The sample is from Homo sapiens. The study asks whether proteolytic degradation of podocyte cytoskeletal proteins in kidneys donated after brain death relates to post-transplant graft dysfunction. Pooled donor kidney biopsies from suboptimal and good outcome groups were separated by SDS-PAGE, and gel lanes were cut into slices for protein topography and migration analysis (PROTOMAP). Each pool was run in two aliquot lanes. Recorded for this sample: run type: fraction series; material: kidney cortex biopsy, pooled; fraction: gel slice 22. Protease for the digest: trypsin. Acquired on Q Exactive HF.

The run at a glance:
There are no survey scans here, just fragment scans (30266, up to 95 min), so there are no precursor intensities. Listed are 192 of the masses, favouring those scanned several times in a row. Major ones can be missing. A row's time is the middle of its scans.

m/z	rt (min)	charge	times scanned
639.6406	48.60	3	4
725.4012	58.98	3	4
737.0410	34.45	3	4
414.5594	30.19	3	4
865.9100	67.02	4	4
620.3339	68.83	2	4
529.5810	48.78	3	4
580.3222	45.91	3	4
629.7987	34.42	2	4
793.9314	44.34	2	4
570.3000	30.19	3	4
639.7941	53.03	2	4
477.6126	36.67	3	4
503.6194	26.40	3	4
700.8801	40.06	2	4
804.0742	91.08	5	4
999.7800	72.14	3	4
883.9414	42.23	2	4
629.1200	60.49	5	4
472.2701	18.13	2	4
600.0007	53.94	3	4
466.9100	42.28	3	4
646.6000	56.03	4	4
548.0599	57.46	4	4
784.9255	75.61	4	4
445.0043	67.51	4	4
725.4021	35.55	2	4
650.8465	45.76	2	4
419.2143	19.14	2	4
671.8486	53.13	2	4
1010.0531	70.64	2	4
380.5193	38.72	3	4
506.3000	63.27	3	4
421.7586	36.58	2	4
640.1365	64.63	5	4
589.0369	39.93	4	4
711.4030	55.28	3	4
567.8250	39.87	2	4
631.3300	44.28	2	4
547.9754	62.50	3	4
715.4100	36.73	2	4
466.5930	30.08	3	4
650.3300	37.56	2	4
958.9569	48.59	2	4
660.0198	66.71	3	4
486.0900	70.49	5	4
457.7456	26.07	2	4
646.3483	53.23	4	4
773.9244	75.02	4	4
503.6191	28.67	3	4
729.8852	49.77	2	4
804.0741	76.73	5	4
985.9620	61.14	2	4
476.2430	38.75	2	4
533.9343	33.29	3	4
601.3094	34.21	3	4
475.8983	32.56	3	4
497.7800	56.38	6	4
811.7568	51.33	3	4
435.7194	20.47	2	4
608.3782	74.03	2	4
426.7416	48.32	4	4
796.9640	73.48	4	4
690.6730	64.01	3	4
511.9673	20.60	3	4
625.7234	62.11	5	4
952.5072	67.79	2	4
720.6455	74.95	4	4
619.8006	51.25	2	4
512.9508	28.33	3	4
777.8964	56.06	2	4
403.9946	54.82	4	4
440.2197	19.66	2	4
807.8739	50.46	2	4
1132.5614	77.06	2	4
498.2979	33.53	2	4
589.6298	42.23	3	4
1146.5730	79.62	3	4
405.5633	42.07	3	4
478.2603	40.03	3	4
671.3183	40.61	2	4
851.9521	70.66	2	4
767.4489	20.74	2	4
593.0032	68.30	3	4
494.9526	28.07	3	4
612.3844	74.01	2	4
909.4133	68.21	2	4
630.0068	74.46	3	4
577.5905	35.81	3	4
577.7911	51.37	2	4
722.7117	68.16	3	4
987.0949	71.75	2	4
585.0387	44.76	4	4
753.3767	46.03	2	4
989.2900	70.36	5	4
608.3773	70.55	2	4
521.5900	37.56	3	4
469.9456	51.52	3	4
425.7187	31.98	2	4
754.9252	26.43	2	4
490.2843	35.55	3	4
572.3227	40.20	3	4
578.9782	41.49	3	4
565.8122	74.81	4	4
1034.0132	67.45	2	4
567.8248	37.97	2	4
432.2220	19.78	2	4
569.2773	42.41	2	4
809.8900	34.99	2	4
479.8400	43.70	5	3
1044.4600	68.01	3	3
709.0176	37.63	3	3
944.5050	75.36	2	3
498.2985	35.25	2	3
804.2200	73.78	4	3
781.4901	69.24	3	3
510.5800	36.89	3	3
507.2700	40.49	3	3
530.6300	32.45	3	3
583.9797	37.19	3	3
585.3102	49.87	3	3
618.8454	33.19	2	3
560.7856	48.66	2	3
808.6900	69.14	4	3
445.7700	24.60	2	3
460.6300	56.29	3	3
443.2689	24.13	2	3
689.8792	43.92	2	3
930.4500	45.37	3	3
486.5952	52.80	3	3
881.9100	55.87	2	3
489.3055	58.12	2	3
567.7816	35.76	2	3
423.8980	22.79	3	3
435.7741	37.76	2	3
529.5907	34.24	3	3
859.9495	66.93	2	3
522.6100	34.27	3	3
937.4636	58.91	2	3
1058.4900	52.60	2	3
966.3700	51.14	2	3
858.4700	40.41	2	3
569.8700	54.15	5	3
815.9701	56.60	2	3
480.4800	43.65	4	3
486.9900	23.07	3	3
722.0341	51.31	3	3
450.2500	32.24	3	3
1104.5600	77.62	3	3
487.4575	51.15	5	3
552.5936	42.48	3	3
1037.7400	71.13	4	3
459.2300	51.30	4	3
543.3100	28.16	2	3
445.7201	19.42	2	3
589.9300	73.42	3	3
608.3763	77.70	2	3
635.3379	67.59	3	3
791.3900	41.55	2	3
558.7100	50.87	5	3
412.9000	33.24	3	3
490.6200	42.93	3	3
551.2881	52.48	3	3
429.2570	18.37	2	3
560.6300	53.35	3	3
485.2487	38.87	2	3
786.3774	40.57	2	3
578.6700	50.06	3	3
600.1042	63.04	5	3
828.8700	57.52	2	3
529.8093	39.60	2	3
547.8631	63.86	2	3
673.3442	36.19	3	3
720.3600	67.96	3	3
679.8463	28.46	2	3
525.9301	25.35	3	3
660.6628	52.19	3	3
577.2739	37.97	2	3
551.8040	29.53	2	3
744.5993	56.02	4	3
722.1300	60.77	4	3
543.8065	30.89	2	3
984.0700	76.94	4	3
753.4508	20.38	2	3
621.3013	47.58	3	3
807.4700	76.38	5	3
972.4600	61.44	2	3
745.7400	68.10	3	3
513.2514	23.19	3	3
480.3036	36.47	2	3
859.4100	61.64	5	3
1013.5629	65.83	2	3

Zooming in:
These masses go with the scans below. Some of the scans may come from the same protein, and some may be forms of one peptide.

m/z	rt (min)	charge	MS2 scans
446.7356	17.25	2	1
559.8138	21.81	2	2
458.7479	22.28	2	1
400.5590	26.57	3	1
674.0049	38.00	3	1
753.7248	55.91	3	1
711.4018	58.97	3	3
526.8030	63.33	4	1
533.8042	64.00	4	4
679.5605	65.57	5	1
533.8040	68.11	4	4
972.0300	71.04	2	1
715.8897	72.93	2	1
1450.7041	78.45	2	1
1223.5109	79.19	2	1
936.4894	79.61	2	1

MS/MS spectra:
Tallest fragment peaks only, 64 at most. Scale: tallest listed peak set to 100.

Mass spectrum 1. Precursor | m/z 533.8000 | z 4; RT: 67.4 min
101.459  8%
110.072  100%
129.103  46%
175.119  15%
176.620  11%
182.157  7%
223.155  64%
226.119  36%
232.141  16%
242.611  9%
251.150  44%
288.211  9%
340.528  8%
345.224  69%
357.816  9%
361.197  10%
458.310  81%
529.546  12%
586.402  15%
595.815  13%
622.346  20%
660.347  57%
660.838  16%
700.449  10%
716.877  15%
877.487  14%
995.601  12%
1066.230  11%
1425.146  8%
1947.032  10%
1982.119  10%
Hits:
1. HLQLAIRNDEELNKLLGR 90%
From: Histone H2A type 1-B/E (H2AC4, P04908) (or a close relative)
Fragment ions: [(110.07, "imm. H"), (175.12, "y_1"), (223.16, "a_2"), (232.14, "y_2"), (251.15, "b_2"), (345.22, "y_3"), (361.20, "b_3-H2O"), (458.31, "y_4"), (529.55, "prec-NH3++++"), (586.40, "y_5"), (595.82, "b_10++"), (660.35, "b_11++"), (700.45, "y_6"), (716.88, "b_12++"), (877.49, "y_15++")]

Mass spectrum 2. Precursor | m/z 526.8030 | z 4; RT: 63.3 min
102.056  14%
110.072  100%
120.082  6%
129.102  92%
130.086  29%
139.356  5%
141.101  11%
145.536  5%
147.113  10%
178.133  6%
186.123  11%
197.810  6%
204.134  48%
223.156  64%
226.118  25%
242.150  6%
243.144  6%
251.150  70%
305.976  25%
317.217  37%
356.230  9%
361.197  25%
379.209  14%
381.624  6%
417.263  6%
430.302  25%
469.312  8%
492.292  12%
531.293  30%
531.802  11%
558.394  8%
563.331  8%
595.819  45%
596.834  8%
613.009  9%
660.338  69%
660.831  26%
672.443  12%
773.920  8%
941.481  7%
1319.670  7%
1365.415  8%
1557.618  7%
Hits:
1. HLQLAIRNDEELNKLLGK 99%
From: Histone H2A type 1-D (H2AC7, P20671) (or a close relative)
Fragment ions: [(102.06, "imm. E"), (110.07, "imm. H"), (129.10, "y_1-H2O"), (130.09, "y_1-NH3"), (147.11, "y_1"), (186.12, "y_2-H2O"), (204.13, "y_2"), (223.16, "a_2"), (242.15, "LQ internal"), (243.14, "NK internal"), (251.15, "b_2"), (317.22, "y_3"), (356.23, "LNK internal"), (361.20, "b_3-H2O"), (379.21, "b_3"), (430.30, "y_4"), (469.31, "LNKL internal"), (492.29, "b_4"), (531.29, "b_9++"), (558.39, "y_5"), (563.33, "b_5"), (595.82, "b_10++"), (660.34, "b_11++"), (672.44, "y_6"), (1319.67, "b_11")]

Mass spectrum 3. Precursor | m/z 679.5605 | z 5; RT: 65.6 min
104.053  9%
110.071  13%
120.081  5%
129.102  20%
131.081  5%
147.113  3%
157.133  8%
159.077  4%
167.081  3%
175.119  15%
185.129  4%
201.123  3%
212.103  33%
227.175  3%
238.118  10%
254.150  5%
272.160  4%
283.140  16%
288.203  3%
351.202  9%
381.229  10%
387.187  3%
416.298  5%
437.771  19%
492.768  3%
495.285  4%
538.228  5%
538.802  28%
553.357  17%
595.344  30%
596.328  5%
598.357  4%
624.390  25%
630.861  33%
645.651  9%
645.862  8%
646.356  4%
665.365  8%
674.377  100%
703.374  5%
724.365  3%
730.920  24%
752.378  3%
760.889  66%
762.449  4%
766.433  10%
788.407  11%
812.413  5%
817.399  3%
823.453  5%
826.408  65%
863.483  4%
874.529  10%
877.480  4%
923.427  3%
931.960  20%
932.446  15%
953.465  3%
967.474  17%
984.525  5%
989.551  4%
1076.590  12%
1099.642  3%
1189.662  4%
Hits:
1. KVADALTNAVAHVDDMPNALSALSDLHAHKLR 99%
From: Hemoglobin subunit alpha (HBA1, P69905) (or a close relative)
Fragment ions: [(104.05, "imm. M"), (110.07, "imm. H"), (131.08, "SA-CO internal"), (157.13, "AL-CO internal"), (159.08, "SA internal"), (175.12, "y_1"), (185.13, "AL internal"), (201.12, "LS internal"), (212.10, "PN internal"), (254.15, "ALS-H2O internal"), (272.16, "ALS internal"), (283.14, "PNA internal"), (288.20, "y_2"), (381.23, "y_6++"), (387.19, "ALSD internal"), (416.30, "y_3"), (437.77, "y_7++"), (495.29, "y_8++"), (538.80, "y_9++"), (553.36, "y_4"), (595.34, "y_10++"), (596.33, "b_12++"), (598.36, "b_6"), (624.39, "y_5"), (630.86, "y_11++"), (645.86, "b_13++"), (665.37, "y_12-H2O++"), (674.38, "y_12++"), (703.37, "b_14++"), (730.92, "y_13++"), (752.38, "b_15-NH3++"), (760.89, "b_15++"), (766.43, "y_14++"), (817.40, "b_16-H2O++"), (823.45, "y_15++"), (826.41, "b_16++"), (863.48, "y_16-NH3++"), (874.53, "y_7"), (931.96, "b_18++"), (967.47, "b_19++"), (989.55, "y_8"), (1076.59, "y_9"), (1189.66, "y_10")]

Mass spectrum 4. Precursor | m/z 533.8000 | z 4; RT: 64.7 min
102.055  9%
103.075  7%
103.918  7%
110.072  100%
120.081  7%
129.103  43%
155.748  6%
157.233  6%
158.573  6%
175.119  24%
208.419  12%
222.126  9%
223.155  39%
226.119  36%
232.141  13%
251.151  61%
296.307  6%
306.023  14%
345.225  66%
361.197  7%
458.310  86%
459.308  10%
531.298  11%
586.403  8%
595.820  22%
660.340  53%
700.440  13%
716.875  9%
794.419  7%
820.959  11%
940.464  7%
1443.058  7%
Same precursor as scan 1, but 3 min earlier. Shared peaks include that scan's b_10++, b_11++, b_12++, y_1, y_2, y_3, y_4 and y_5.
Hits:
1. HLQLAIRNDEELNKLLGR 90%
From: Histone H2A type 1-B/E (H2AC4, P04908) (or a close relative)
Fragment ions: [(102.06, "imm. E"), (110.07, "imm. H"), (175.12, "y_1"), (223.16, "a_2"), (232.14, "y_2"), (251.15, "b_2"), (345.23, "y_3"), (361.20, "b_3-H2O"), (458.31, "y_4"), (531.30, "b_9++"), (586.40, "y_5"), (595.82, "b_10++"), (660.34, "b_11++"), (716.88, "b_12++"), (820.96, "y_14++")]

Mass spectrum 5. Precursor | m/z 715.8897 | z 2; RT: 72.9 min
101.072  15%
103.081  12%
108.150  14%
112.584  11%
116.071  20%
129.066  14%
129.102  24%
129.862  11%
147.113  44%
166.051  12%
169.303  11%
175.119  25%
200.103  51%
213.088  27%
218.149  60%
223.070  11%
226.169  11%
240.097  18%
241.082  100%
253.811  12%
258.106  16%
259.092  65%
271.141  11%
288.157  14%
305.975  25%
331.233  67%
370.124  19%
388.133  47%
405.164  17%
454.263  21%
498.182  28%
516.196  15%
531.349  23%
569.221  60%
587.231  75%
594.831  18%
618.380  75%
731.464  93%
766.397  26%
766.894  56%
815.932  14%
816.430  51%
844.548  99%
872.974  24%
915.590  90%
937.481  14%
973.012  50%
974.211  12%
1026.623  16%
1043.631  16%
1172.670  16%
Hits:
1. [Acetyl]-TDEQALLSSILAK 85%
2. none of these 15%
From: Ragulator complex protein LAMTOR1 (LAMTOR1, Q6IAA8)
Fragment ions: [(101.07, "imm. Q"), (116.07, "a_1"), (129.10, "y_1-H2O"), (147.11, "y_1"), (200.10, "QA internal"), (218.15, "y_2"), (240.10, "EQ-H2O internal"), (241.08, "b_2-H2O"), (258.11, "EQ internal"), (259.09, "b_2"), (288.16, "LSS internal"), (331.23, "y_3"), (370.12, "b_3-H2O"), (388.13, "b_3"), (498.18, "b_4-H2O"), (516.20, "b_4"), (531.35, "y_5"), (569.22, "b_5-H2O"), (587.23, "b_5"), (618.38, "y_6"), (731.46, "y_7"), (844.55, "y_8"), (915.59, "y_9"), (1026.62, "y_10-NH3"), (1043.63, "y_10"), (1172.67, "y_11")]

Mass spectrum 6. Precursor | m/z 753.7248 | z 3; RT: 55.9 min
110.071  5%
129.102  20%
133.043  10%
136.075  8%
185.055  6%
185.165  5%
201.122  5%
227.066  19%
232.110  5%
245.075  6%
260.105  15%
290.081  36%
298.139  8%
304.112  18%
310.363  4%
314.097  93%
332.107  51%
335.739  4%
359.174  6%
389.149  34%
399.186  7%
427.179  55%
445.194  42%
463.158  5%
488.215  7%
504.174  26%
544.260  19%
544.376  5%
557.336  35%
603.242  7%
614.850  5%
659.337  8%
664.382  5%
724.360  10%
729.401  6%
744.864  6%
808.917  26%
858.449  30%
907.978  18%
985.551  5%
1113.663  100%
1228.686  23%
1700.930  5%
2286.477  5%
Hits:
1. [Acetyl]-SDSLVVC[Carbamidomethyl]EVDPELTEKLRK 90%
From: Glia maturation factor gamma (GMFG, O60234)
Fragment ions: [(129.10, "y_1-H2O"), (133.04, "imm. C(cam)"), (201.12, "SL internal"), (227.07, "b_2-H2O"), (232.11, "VC[Carbamidomethyl]-CO internal"), (245.08, "b_2"), (260.11, "VC[Carbamidomethyl] internal"), (290.08, "C[Carbamidomethyl]E internal"), (304.11, "a_3"), (314.10, "b_3-H2O"), (332.11, "b_3"), (359.17, "VVC[Carbamidomethyl] internal"), (389.15, "VC[Carbamidomethyl]E internal"), (427.18, "b_4-H2O"), (445.19, "b_4"), (488.22, "VVC[Carbamidomethyl]E internal"), (504.17, "C[Carbamidomethyl]EVD internal"), (544.26, "b_5"), (557.34, "y_9++"), (614.85, "y_10++"), (664.38, "y_11++"), (808.92, "y_13++"), (858.45, "y_14++"), (907.98, "y_15++"), (1113.66, "y_9"), (1228.69, "y_10")]

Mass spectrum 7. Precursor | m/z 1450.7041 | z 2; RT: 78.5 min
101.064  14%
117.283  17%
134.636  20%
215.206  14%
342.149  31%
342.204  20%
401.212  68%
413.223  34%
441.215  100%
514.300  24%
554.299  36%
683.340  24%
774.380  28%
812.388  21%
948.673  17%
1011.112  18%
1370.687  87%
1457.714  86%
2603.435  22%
Hits:
1. [Gln->pyro-Glu]-QMVVLEEEFQNISPEELKMELPER 90%
From: Glia maturation factor gamma (GMFG, O60234)
Fragment ions: [(342.15, "b_3"), (401.21, "y_3"), (413.22, "a_4"), (441.22, "b_4"), (514.30, "y_4"), (554.30, "b_5"), (683.34, "b_6"), (774.38, "y_6"), (812.39, "b_7"), (1370.69, "y_11"), (1457.71, "y_12")]

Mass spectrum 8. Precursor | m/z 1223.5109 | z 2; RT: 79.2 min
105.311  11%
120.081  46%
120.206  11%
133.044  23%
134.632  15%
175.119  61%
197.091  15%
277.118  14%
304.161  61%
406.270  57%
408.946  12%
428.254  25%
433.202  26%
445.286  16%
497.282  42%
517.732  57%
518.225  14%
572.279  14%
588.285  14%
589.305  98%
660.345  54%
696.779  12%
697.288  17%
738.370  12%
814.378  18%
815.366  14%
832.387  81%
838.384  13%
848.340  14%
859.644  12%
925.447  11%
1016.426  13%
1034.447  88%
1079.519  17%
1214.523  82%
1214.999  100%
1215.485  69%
Hits:
1. [Myristoyl]-GC[Carbamidomethyl]C[Carbamidomethyl]YSSENEDSDQDREER 90%
From: Ragulator complex protein LAMTOR1 (LAMTOR1, Q6IAA8)
Fragment ions: [(133.04, "imm. C(cam)"), (175.12, "y_1"), (304.16, "y_2"), (428.25, "b_2"), (433.20, "y_3"), (572.28, "y_4-NH3"), (588.29, "b_3"), (589.31, "y_4"), (696.78, "y_11++"), (697.29, "y_11++ isotope"), (814.38, "y_6-H2O"), (815.37, "y_6-NH3"), (832.39, "y_6"), (838.38, "b_5"), (848.34, "y_14++"), (1016.43, "y_8-H2O"), (1034.45, "y_8"), (1214.52, "prec-H2O++"), (1215.00, "prec-NH3++")]

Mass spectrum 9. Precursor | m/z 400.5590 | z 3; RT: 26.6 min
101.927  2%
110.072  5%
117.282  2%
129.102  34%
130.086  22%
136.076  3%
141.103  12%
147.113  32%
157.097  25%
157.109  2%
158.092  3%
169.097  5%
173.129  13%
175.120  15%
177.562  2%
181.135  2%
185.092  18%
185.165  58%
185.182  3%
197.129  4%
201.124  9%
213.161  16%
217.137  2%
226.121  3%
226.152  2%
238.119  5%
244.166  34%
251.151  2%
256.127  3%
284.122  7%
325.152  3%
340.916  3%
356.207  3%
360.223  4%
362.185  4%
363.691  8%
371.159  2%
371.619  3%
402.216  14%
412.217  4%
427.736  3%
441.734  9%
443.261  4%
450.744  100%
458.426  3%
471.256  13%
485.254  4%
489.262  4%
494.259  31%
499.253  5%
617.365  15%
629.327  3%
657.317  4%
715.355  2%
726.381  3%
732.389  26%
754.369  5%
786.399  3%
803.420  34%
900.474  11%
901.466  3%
Hits:
1. VLSPADKT[Formyl]NVK 85%
2. none of these 15%
From: Hemoglobin subunit alpha (HBA1, P69905) (or a close relative)
Fragment ions: [(129.10, "y_1-H2O"), (130.09, "y_1-NH3"), (141.10, "PA-CO internal"), (147.11, "y_1"), (157.10, "SP-CO internal"), (169.10, "PA internal"), (173.13, "LS-CO internal"), (185.09, "SP internal"), (185.17, "a_2"), (201.12, "LS internal"), (213.16, "b_2"), (238.12, "SPA-H2O internal"), (256.13, "SPA internal"), (284.12, "PAD internal"), (356.21, "b_7++"), (360.22, "y_3"), (371.16, "SPAD internal"), (402.22, "y_7++"), (412.22, "b_8-NH3++"), (441.73, "y_8-H2O++"), (450.74, "y_8++"), (471.26, "y_4-H2O"), (485.25, "y_9-H2O++"), (489.26, "y_4"), (494.26, "y_9++"), (617.37, "y_5"), (715.36, "y_6-NH3"), (732.39, "y_6"), (786.40, "y_7-NH3"), (803.42, "y_7"), (900.47, "y_8")]

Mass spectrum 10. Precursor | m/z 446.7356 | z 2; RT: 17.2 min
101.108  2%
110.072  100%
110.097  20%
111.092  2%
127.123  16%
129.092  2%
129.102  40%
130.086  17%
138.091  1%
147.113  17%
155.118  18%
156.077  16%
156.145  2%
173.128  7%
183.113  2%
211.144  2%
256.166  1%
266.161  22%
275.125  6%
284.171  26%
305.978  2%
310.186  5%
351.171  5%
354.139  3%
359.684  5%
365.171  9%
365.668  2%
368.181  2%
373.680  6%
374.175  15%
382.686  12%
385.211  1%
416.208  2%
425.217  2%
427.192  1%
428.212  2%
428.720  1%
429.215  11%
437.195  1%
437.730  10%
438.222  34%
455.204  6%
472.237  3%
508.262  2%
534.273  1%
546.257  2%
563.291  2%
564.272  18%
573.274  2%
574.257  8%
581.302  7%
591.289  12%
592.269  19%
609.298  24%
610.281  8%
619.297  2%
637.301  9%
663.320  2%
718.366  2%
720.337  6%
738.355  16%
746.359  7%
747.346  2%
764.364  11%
Hits:
1. [Delta:H(2)C(2)]-KTESHHK 90%
From: Histone H2A type 1-D (H2AC7, P20671) (or a close relative)
Fragment ions: [(101.11, "imm. K"), (110.07, "imm. H"), (127.12, "a_1"), (129.10, "y_1-H2O"), (130.09, "y_1-NH3"), (147.11, "y_1"), (155.12, "b_1"), (256.17, "b_2"), (266.16, "y_2-H2O"), (275.13, "HH internal"), (284.17, "y_2"), (354.14, "ESH internal"), (365.17, "b_6-NH3++"), (368.18, "b_3-NH3"), (373.68, "b_6++"), (385.21, "b_3"), (437.73, "prec-H2O++"), (438.22, "prec-NH3++"), (472.24, "b_4"), (508.26, "y_4"), (581.30, "a_5"), (591.29, "b_5-H2O"), (592.27, "b_5-NH3"), (609.30, "b_5"), (619.30, "y_5-H2O"), (637.30, "y_5"), (718.37, "a_6"), (720.34, "y_6-H2O"), (738.36, "y_6"), (746.36, "b_6")]

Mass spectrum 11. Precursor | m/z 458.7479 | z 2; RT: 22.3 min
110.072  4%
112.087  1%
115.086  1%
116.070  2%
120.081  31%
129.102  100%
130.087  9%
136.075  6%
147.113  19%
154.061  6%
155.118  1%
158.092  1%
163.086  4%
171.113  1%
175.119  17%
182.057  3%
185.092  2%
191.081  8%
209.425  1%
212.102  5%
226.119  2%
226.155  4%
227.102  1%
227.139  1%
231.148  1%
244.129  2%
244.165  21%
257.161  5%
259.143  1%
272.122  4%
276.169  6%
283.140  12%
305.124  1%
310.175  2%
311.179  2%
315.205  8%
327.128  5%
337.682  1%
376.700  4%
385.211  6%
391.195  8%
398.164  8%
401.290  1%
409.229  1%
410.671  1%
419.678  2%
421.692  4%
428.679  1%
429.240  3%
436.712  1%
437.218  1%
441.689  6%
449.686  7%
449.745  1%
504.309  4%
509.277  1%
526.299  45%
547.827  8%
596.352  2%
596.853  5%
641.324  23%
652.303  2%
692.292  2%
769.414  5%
Hits:
1. FKDPNAPK 99%
From: High mobility group protein B1 (HMGB1, P09429) (or a close relative)
Fragment ions: [(120.08, "imm. F"), (129.10, "y_1-H2O"), (130.09, "y_1-NH3"), (147.11, "y_1"), (212.10, "PN internal"), (226.16, "y_2-H2O"), (227.14, "y_2-NH3"), (244.13, "KD internal"), (244.17, "y_2"), (259.14, "b_2-NH3"), (276.17, "b_2"), (283.14, "PNA internal"), (315.21, "y_3"), (327.13, "DPN internal"), (376.70, "y_7-NH3++"), (385.21, "y_7++"), (391.20, "b_3"), (398.16, "DPNA internal"), (429.24, "y_4"), (449.75, "prec-H2O++"), (509.28, "y_5-NH3"), (526.30, "y_5"), (641.32, "y_6"), (769.41, "y_7")]

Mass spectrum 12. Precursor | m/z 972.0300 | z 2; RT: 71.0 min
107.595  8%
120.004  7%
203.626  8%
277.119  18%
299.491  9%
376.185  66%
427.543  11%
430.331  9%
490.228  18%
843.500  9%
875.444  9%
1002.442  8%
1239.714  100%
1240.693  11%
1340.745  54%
Hits:
1. [Formyl]-TFVNITPAEVGVLVGKDR 30%
2. T[Formyl]FVNITPAEVGVLVGKDR 10%
3. none of these 60%
The site of the modification is ambiguous.
From: Profilin-1 (PFN1, P07737), if the peptide is right
Fragment ions, taking the likeliest candidate: [(277.12, "b_2"), (376.19, "b_3"), (490.23, "b_4"), (843.50, "y_8"), (1239.71, "y_12"), (1340.75, "y_13")]

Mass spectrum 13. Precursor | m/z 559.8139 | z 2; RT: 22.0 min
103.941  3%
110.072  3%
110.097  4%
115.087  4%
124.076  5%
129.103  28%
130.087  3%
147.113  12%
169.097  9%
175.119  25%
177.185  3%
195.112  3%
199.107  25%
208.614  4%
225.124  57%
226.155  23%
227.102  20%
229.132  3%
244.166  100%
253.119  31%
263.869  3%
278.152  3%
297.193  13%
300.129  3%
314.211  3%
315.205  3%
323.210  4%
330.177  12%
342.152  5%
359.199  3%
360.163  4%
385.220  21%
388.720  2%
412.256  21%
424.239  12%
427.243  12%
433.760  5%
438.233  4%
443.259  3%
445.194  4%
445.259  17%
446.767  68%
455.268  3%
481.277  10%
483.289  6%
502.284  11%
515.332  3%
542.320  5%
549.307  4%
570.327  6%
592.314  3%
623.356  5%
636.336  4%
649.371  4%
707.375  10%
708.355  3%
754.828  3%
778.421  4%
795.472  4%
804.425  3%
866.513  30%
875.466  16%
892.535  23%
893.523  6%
Hits:
1. [Delta:H(2)C(2)]-PEPAKSAPAPK 65%
2. none of these 35%
From: Histone H2B type 1-C/E/F/G/I (H2BC4, P62807) (or a close relative), if the peptide is right
Fragment ions: [(124.08, "b_1"), (129.10, "y_1-H2O"), (130.09, "y_1-NH3"), (147.11, "y_1"), (169.10, "PA internal"), (199.11, "EP-CO internal"), (225.12, "a_2"), (226.16, "y_2-H2O"), (227.10, "EP internal"), (244.17, "y_2"), (253.12, "b_2"), (297.19, "y_3-H2O"), (315.21, "y_3"), (412.26, "y_4"), (433.76, "y_9++"), (438.23, "b_9++"), (483.29, "y_5"), (549.31, "b_5"), (570.33, "y_6"), (636.34, "b_6"), (707.38, "b_7"), (804.43, "b_8"), (866.51, "y_9"), (875.47, "b_9")]

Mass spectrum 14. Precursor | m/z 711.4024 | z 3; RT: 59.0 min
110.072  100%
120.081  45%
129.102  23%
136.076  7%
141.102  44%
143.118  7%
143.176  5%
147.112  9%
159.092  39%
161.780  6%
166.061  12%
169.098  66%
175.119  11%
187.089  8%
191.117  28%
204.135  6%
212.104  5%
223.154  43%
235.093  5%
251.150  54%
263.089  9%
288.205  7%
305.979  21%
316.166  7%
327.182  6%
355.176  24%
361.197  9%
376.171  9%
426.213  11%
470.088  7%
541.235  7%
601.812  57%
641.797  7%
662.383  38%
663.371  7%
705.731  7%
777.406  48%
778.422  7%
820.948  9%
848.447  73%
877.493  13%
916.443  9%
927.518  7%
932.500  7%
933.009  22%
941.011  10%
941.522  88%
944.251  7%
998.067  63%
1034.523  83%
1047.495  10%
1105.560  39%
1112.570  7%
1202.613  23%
Hits:
1. HLQLAIRNDEELNKLLGR 45%
2. HLQLAIRNDEELNK[Formyl]LLGK 20%
3. none of these 35%
The fragments do not clearly separate these candidates.
From: Histone H2A type 1-B/E (H2AC4, P04908) (or a close relative), if the peptide is right
Fragment ions, taking the likeliest candidate: [(110.07, "imm. H"), (175.12, "y_1"), (223.15, "a_2"), (251.15, "b_2"), (361.20, "b_3-H2O"), (705.73, "prec-NH3+++"), (820.95, "y_14++"), (877.49, "y_15++"), (933.01, "y_16-NH3++"), (941.52, "y_16++"), (998.07, "y_17++")]

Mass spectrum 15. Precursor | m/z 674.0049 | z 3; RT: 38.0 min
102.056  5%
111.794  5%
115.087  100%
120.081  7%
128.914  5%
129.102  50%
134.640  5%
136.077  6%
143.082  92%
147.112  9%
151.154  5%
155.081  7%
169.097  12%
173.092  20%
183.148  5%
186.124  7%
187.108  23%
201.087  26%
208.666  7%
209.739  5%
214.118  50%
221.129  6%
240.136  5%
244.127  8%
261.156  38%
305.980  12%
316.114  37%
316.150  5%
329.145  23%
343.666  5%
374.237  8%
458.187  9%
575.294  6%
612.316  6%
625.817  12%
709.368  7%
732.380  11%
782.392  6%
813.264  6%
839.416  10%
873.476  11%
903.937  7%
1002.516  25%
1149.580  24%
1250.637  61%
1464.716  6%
Hits:
1. AAAEDVNVTFEDQQKINK 99%
From: Prefoldin subunit 4 (PFDN4, Q9NQP4)
Fragment ions: [(102.06, "imm. E"), (115.09, "a_2"), (120.08, "imm. F"), (129.10, "y_1-H2O"), (143.08, "b_2"), (147.11, "y_1"), (173.09, "AE-CO internal"), (186.12, "a_3"), (201.09, "AE internal"), (214.12, "b_3"), (244.13, "y_2-NH3"), (261.16, "y_2"), (316.11, "AED internal"), (329.15, "DVN internal"), (374.24, "y_3"), (458.19, "b_5"), (575.29, "y_9++"), (625.82, "y_10++"), (732.38, "y_12++"), (839.42, "y_14++"), (873.48, "y_7"), (903.94, "y_15++"), (1002.52, "y_8"), (1149.58, "y_9"), (1250.64, "y_10")]

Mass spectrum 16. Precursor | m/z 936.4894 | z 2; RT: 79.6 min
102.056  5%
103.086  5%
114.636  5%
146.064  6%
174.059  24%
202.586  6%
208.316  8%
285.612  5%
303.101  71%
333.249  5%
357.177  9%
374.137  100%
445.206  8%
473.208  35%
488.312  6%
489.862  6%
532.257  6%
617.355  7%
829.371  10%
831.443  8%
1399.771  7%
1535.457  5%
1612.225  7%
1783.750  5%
Hits:
1. [Acetyl]-MEAVPRMPMIWLDLK 90%
From: Tyrosine-protein phosphatase non-receptor type 23 (PTPN23, Q9H3S7)
Fragment ions: [(102.06, "imm. E"), (146.06, "a_1"), (174.06, "b_1"), (303.10, "b_2"), (374.14, "b_3"), (473.21, "b_4"), (488.31, "y_4"), (1399.77, "y_11")]

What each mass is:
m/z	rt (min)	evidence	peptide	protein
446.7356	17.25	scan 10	[Delta:H(2)C(2)]-KTESHHK	H2AC7 (or a close relative)
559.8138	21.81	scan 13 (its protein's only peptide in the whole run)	[Delta:H(2)C(2)]-PEPAKSAPAPK (uncertain)	H2BC4 (or a close relative), if the peptide is right (rests on one peptide)
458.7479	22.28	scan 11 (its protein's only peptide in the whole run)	FKDPNAPK	HMGB1 (or a close relative) (rests on one peptide)
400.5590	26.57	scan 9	VLSPADKT[Formyl]NVK	HBA1 (or a close relative)
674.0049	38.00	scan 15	AAAEDVNVTFEDQQKINK	PFDN4
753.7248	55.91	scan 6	[Acetyl]-SDSLVVC[Carbamidomethyl]EVDPELTEKLRK	GMFG
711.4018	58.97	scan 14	HLQLAIRNDEELNKLLGR (only a guess)	H2AC4 (or a close relative), if the peptide is right
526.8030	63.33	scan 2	HLQLAIRNDEELNKLLGK	H2AC7 (or a close relative)
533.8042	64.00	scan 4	HLQLAIRNDEELNKLLGR	H2AC4 (or a close relative)
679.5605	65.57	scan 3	KVADALTNAVAHVDDMPNALSALSDLHAHKLR	HBA1 (or a close relative)
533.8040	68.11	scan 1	HLQLAIRNDEELNKLLGR	H2AC4 (or a close relative)
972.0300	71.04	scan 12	[Formyl]-TFVNITPAEVGVLVGKDR (only a guess)	PFN1, if the peptide is right
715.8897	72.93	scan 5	[Acetyl]-TDEQALLSSILAK	LAMTOR1
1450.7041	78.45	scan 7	[Gln->pyro-Glu]-QMVVLEEEFQNISPEELKMELPER	GMFG
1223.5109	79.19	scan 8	[Myristoyl]-GC[Carbamidomethyl]C[Carbamidomethyl]YSSENEDSDQDREER	LAMTOR1
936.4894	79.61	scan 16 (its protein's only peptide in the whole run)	[Acetyl]-MEAVPRMPMIWLDLK	PTPN23 (rests on one peptide)

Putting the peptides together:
- Scans 2 and 10: 2 peptides of Histone H2A type 1-D (H2AC7, P20671). These scans cover residues 83-100 and 120-126 of its 130 residues. Each could also come from a close relative.
- Scans 3 and 9: 2 peptides of Hemoglobin subunit alpha (HBA1, P69905). These scans cover residues 2-12 and 62-93 of its 142 residues.
- Scans 5 and 8: 2 peptides of Ragulator complex protein LAMTOR1 (LAMTOR1, Q6IAA8). These scans cover residues 2-19 and 48-60 of its 161 residues.
- Scans 6 and 7: 2 peptides of Glia maturation factor gamma (GMFG, O60234). These scans cover residues 2-20 and 41-64 of its 142 residues.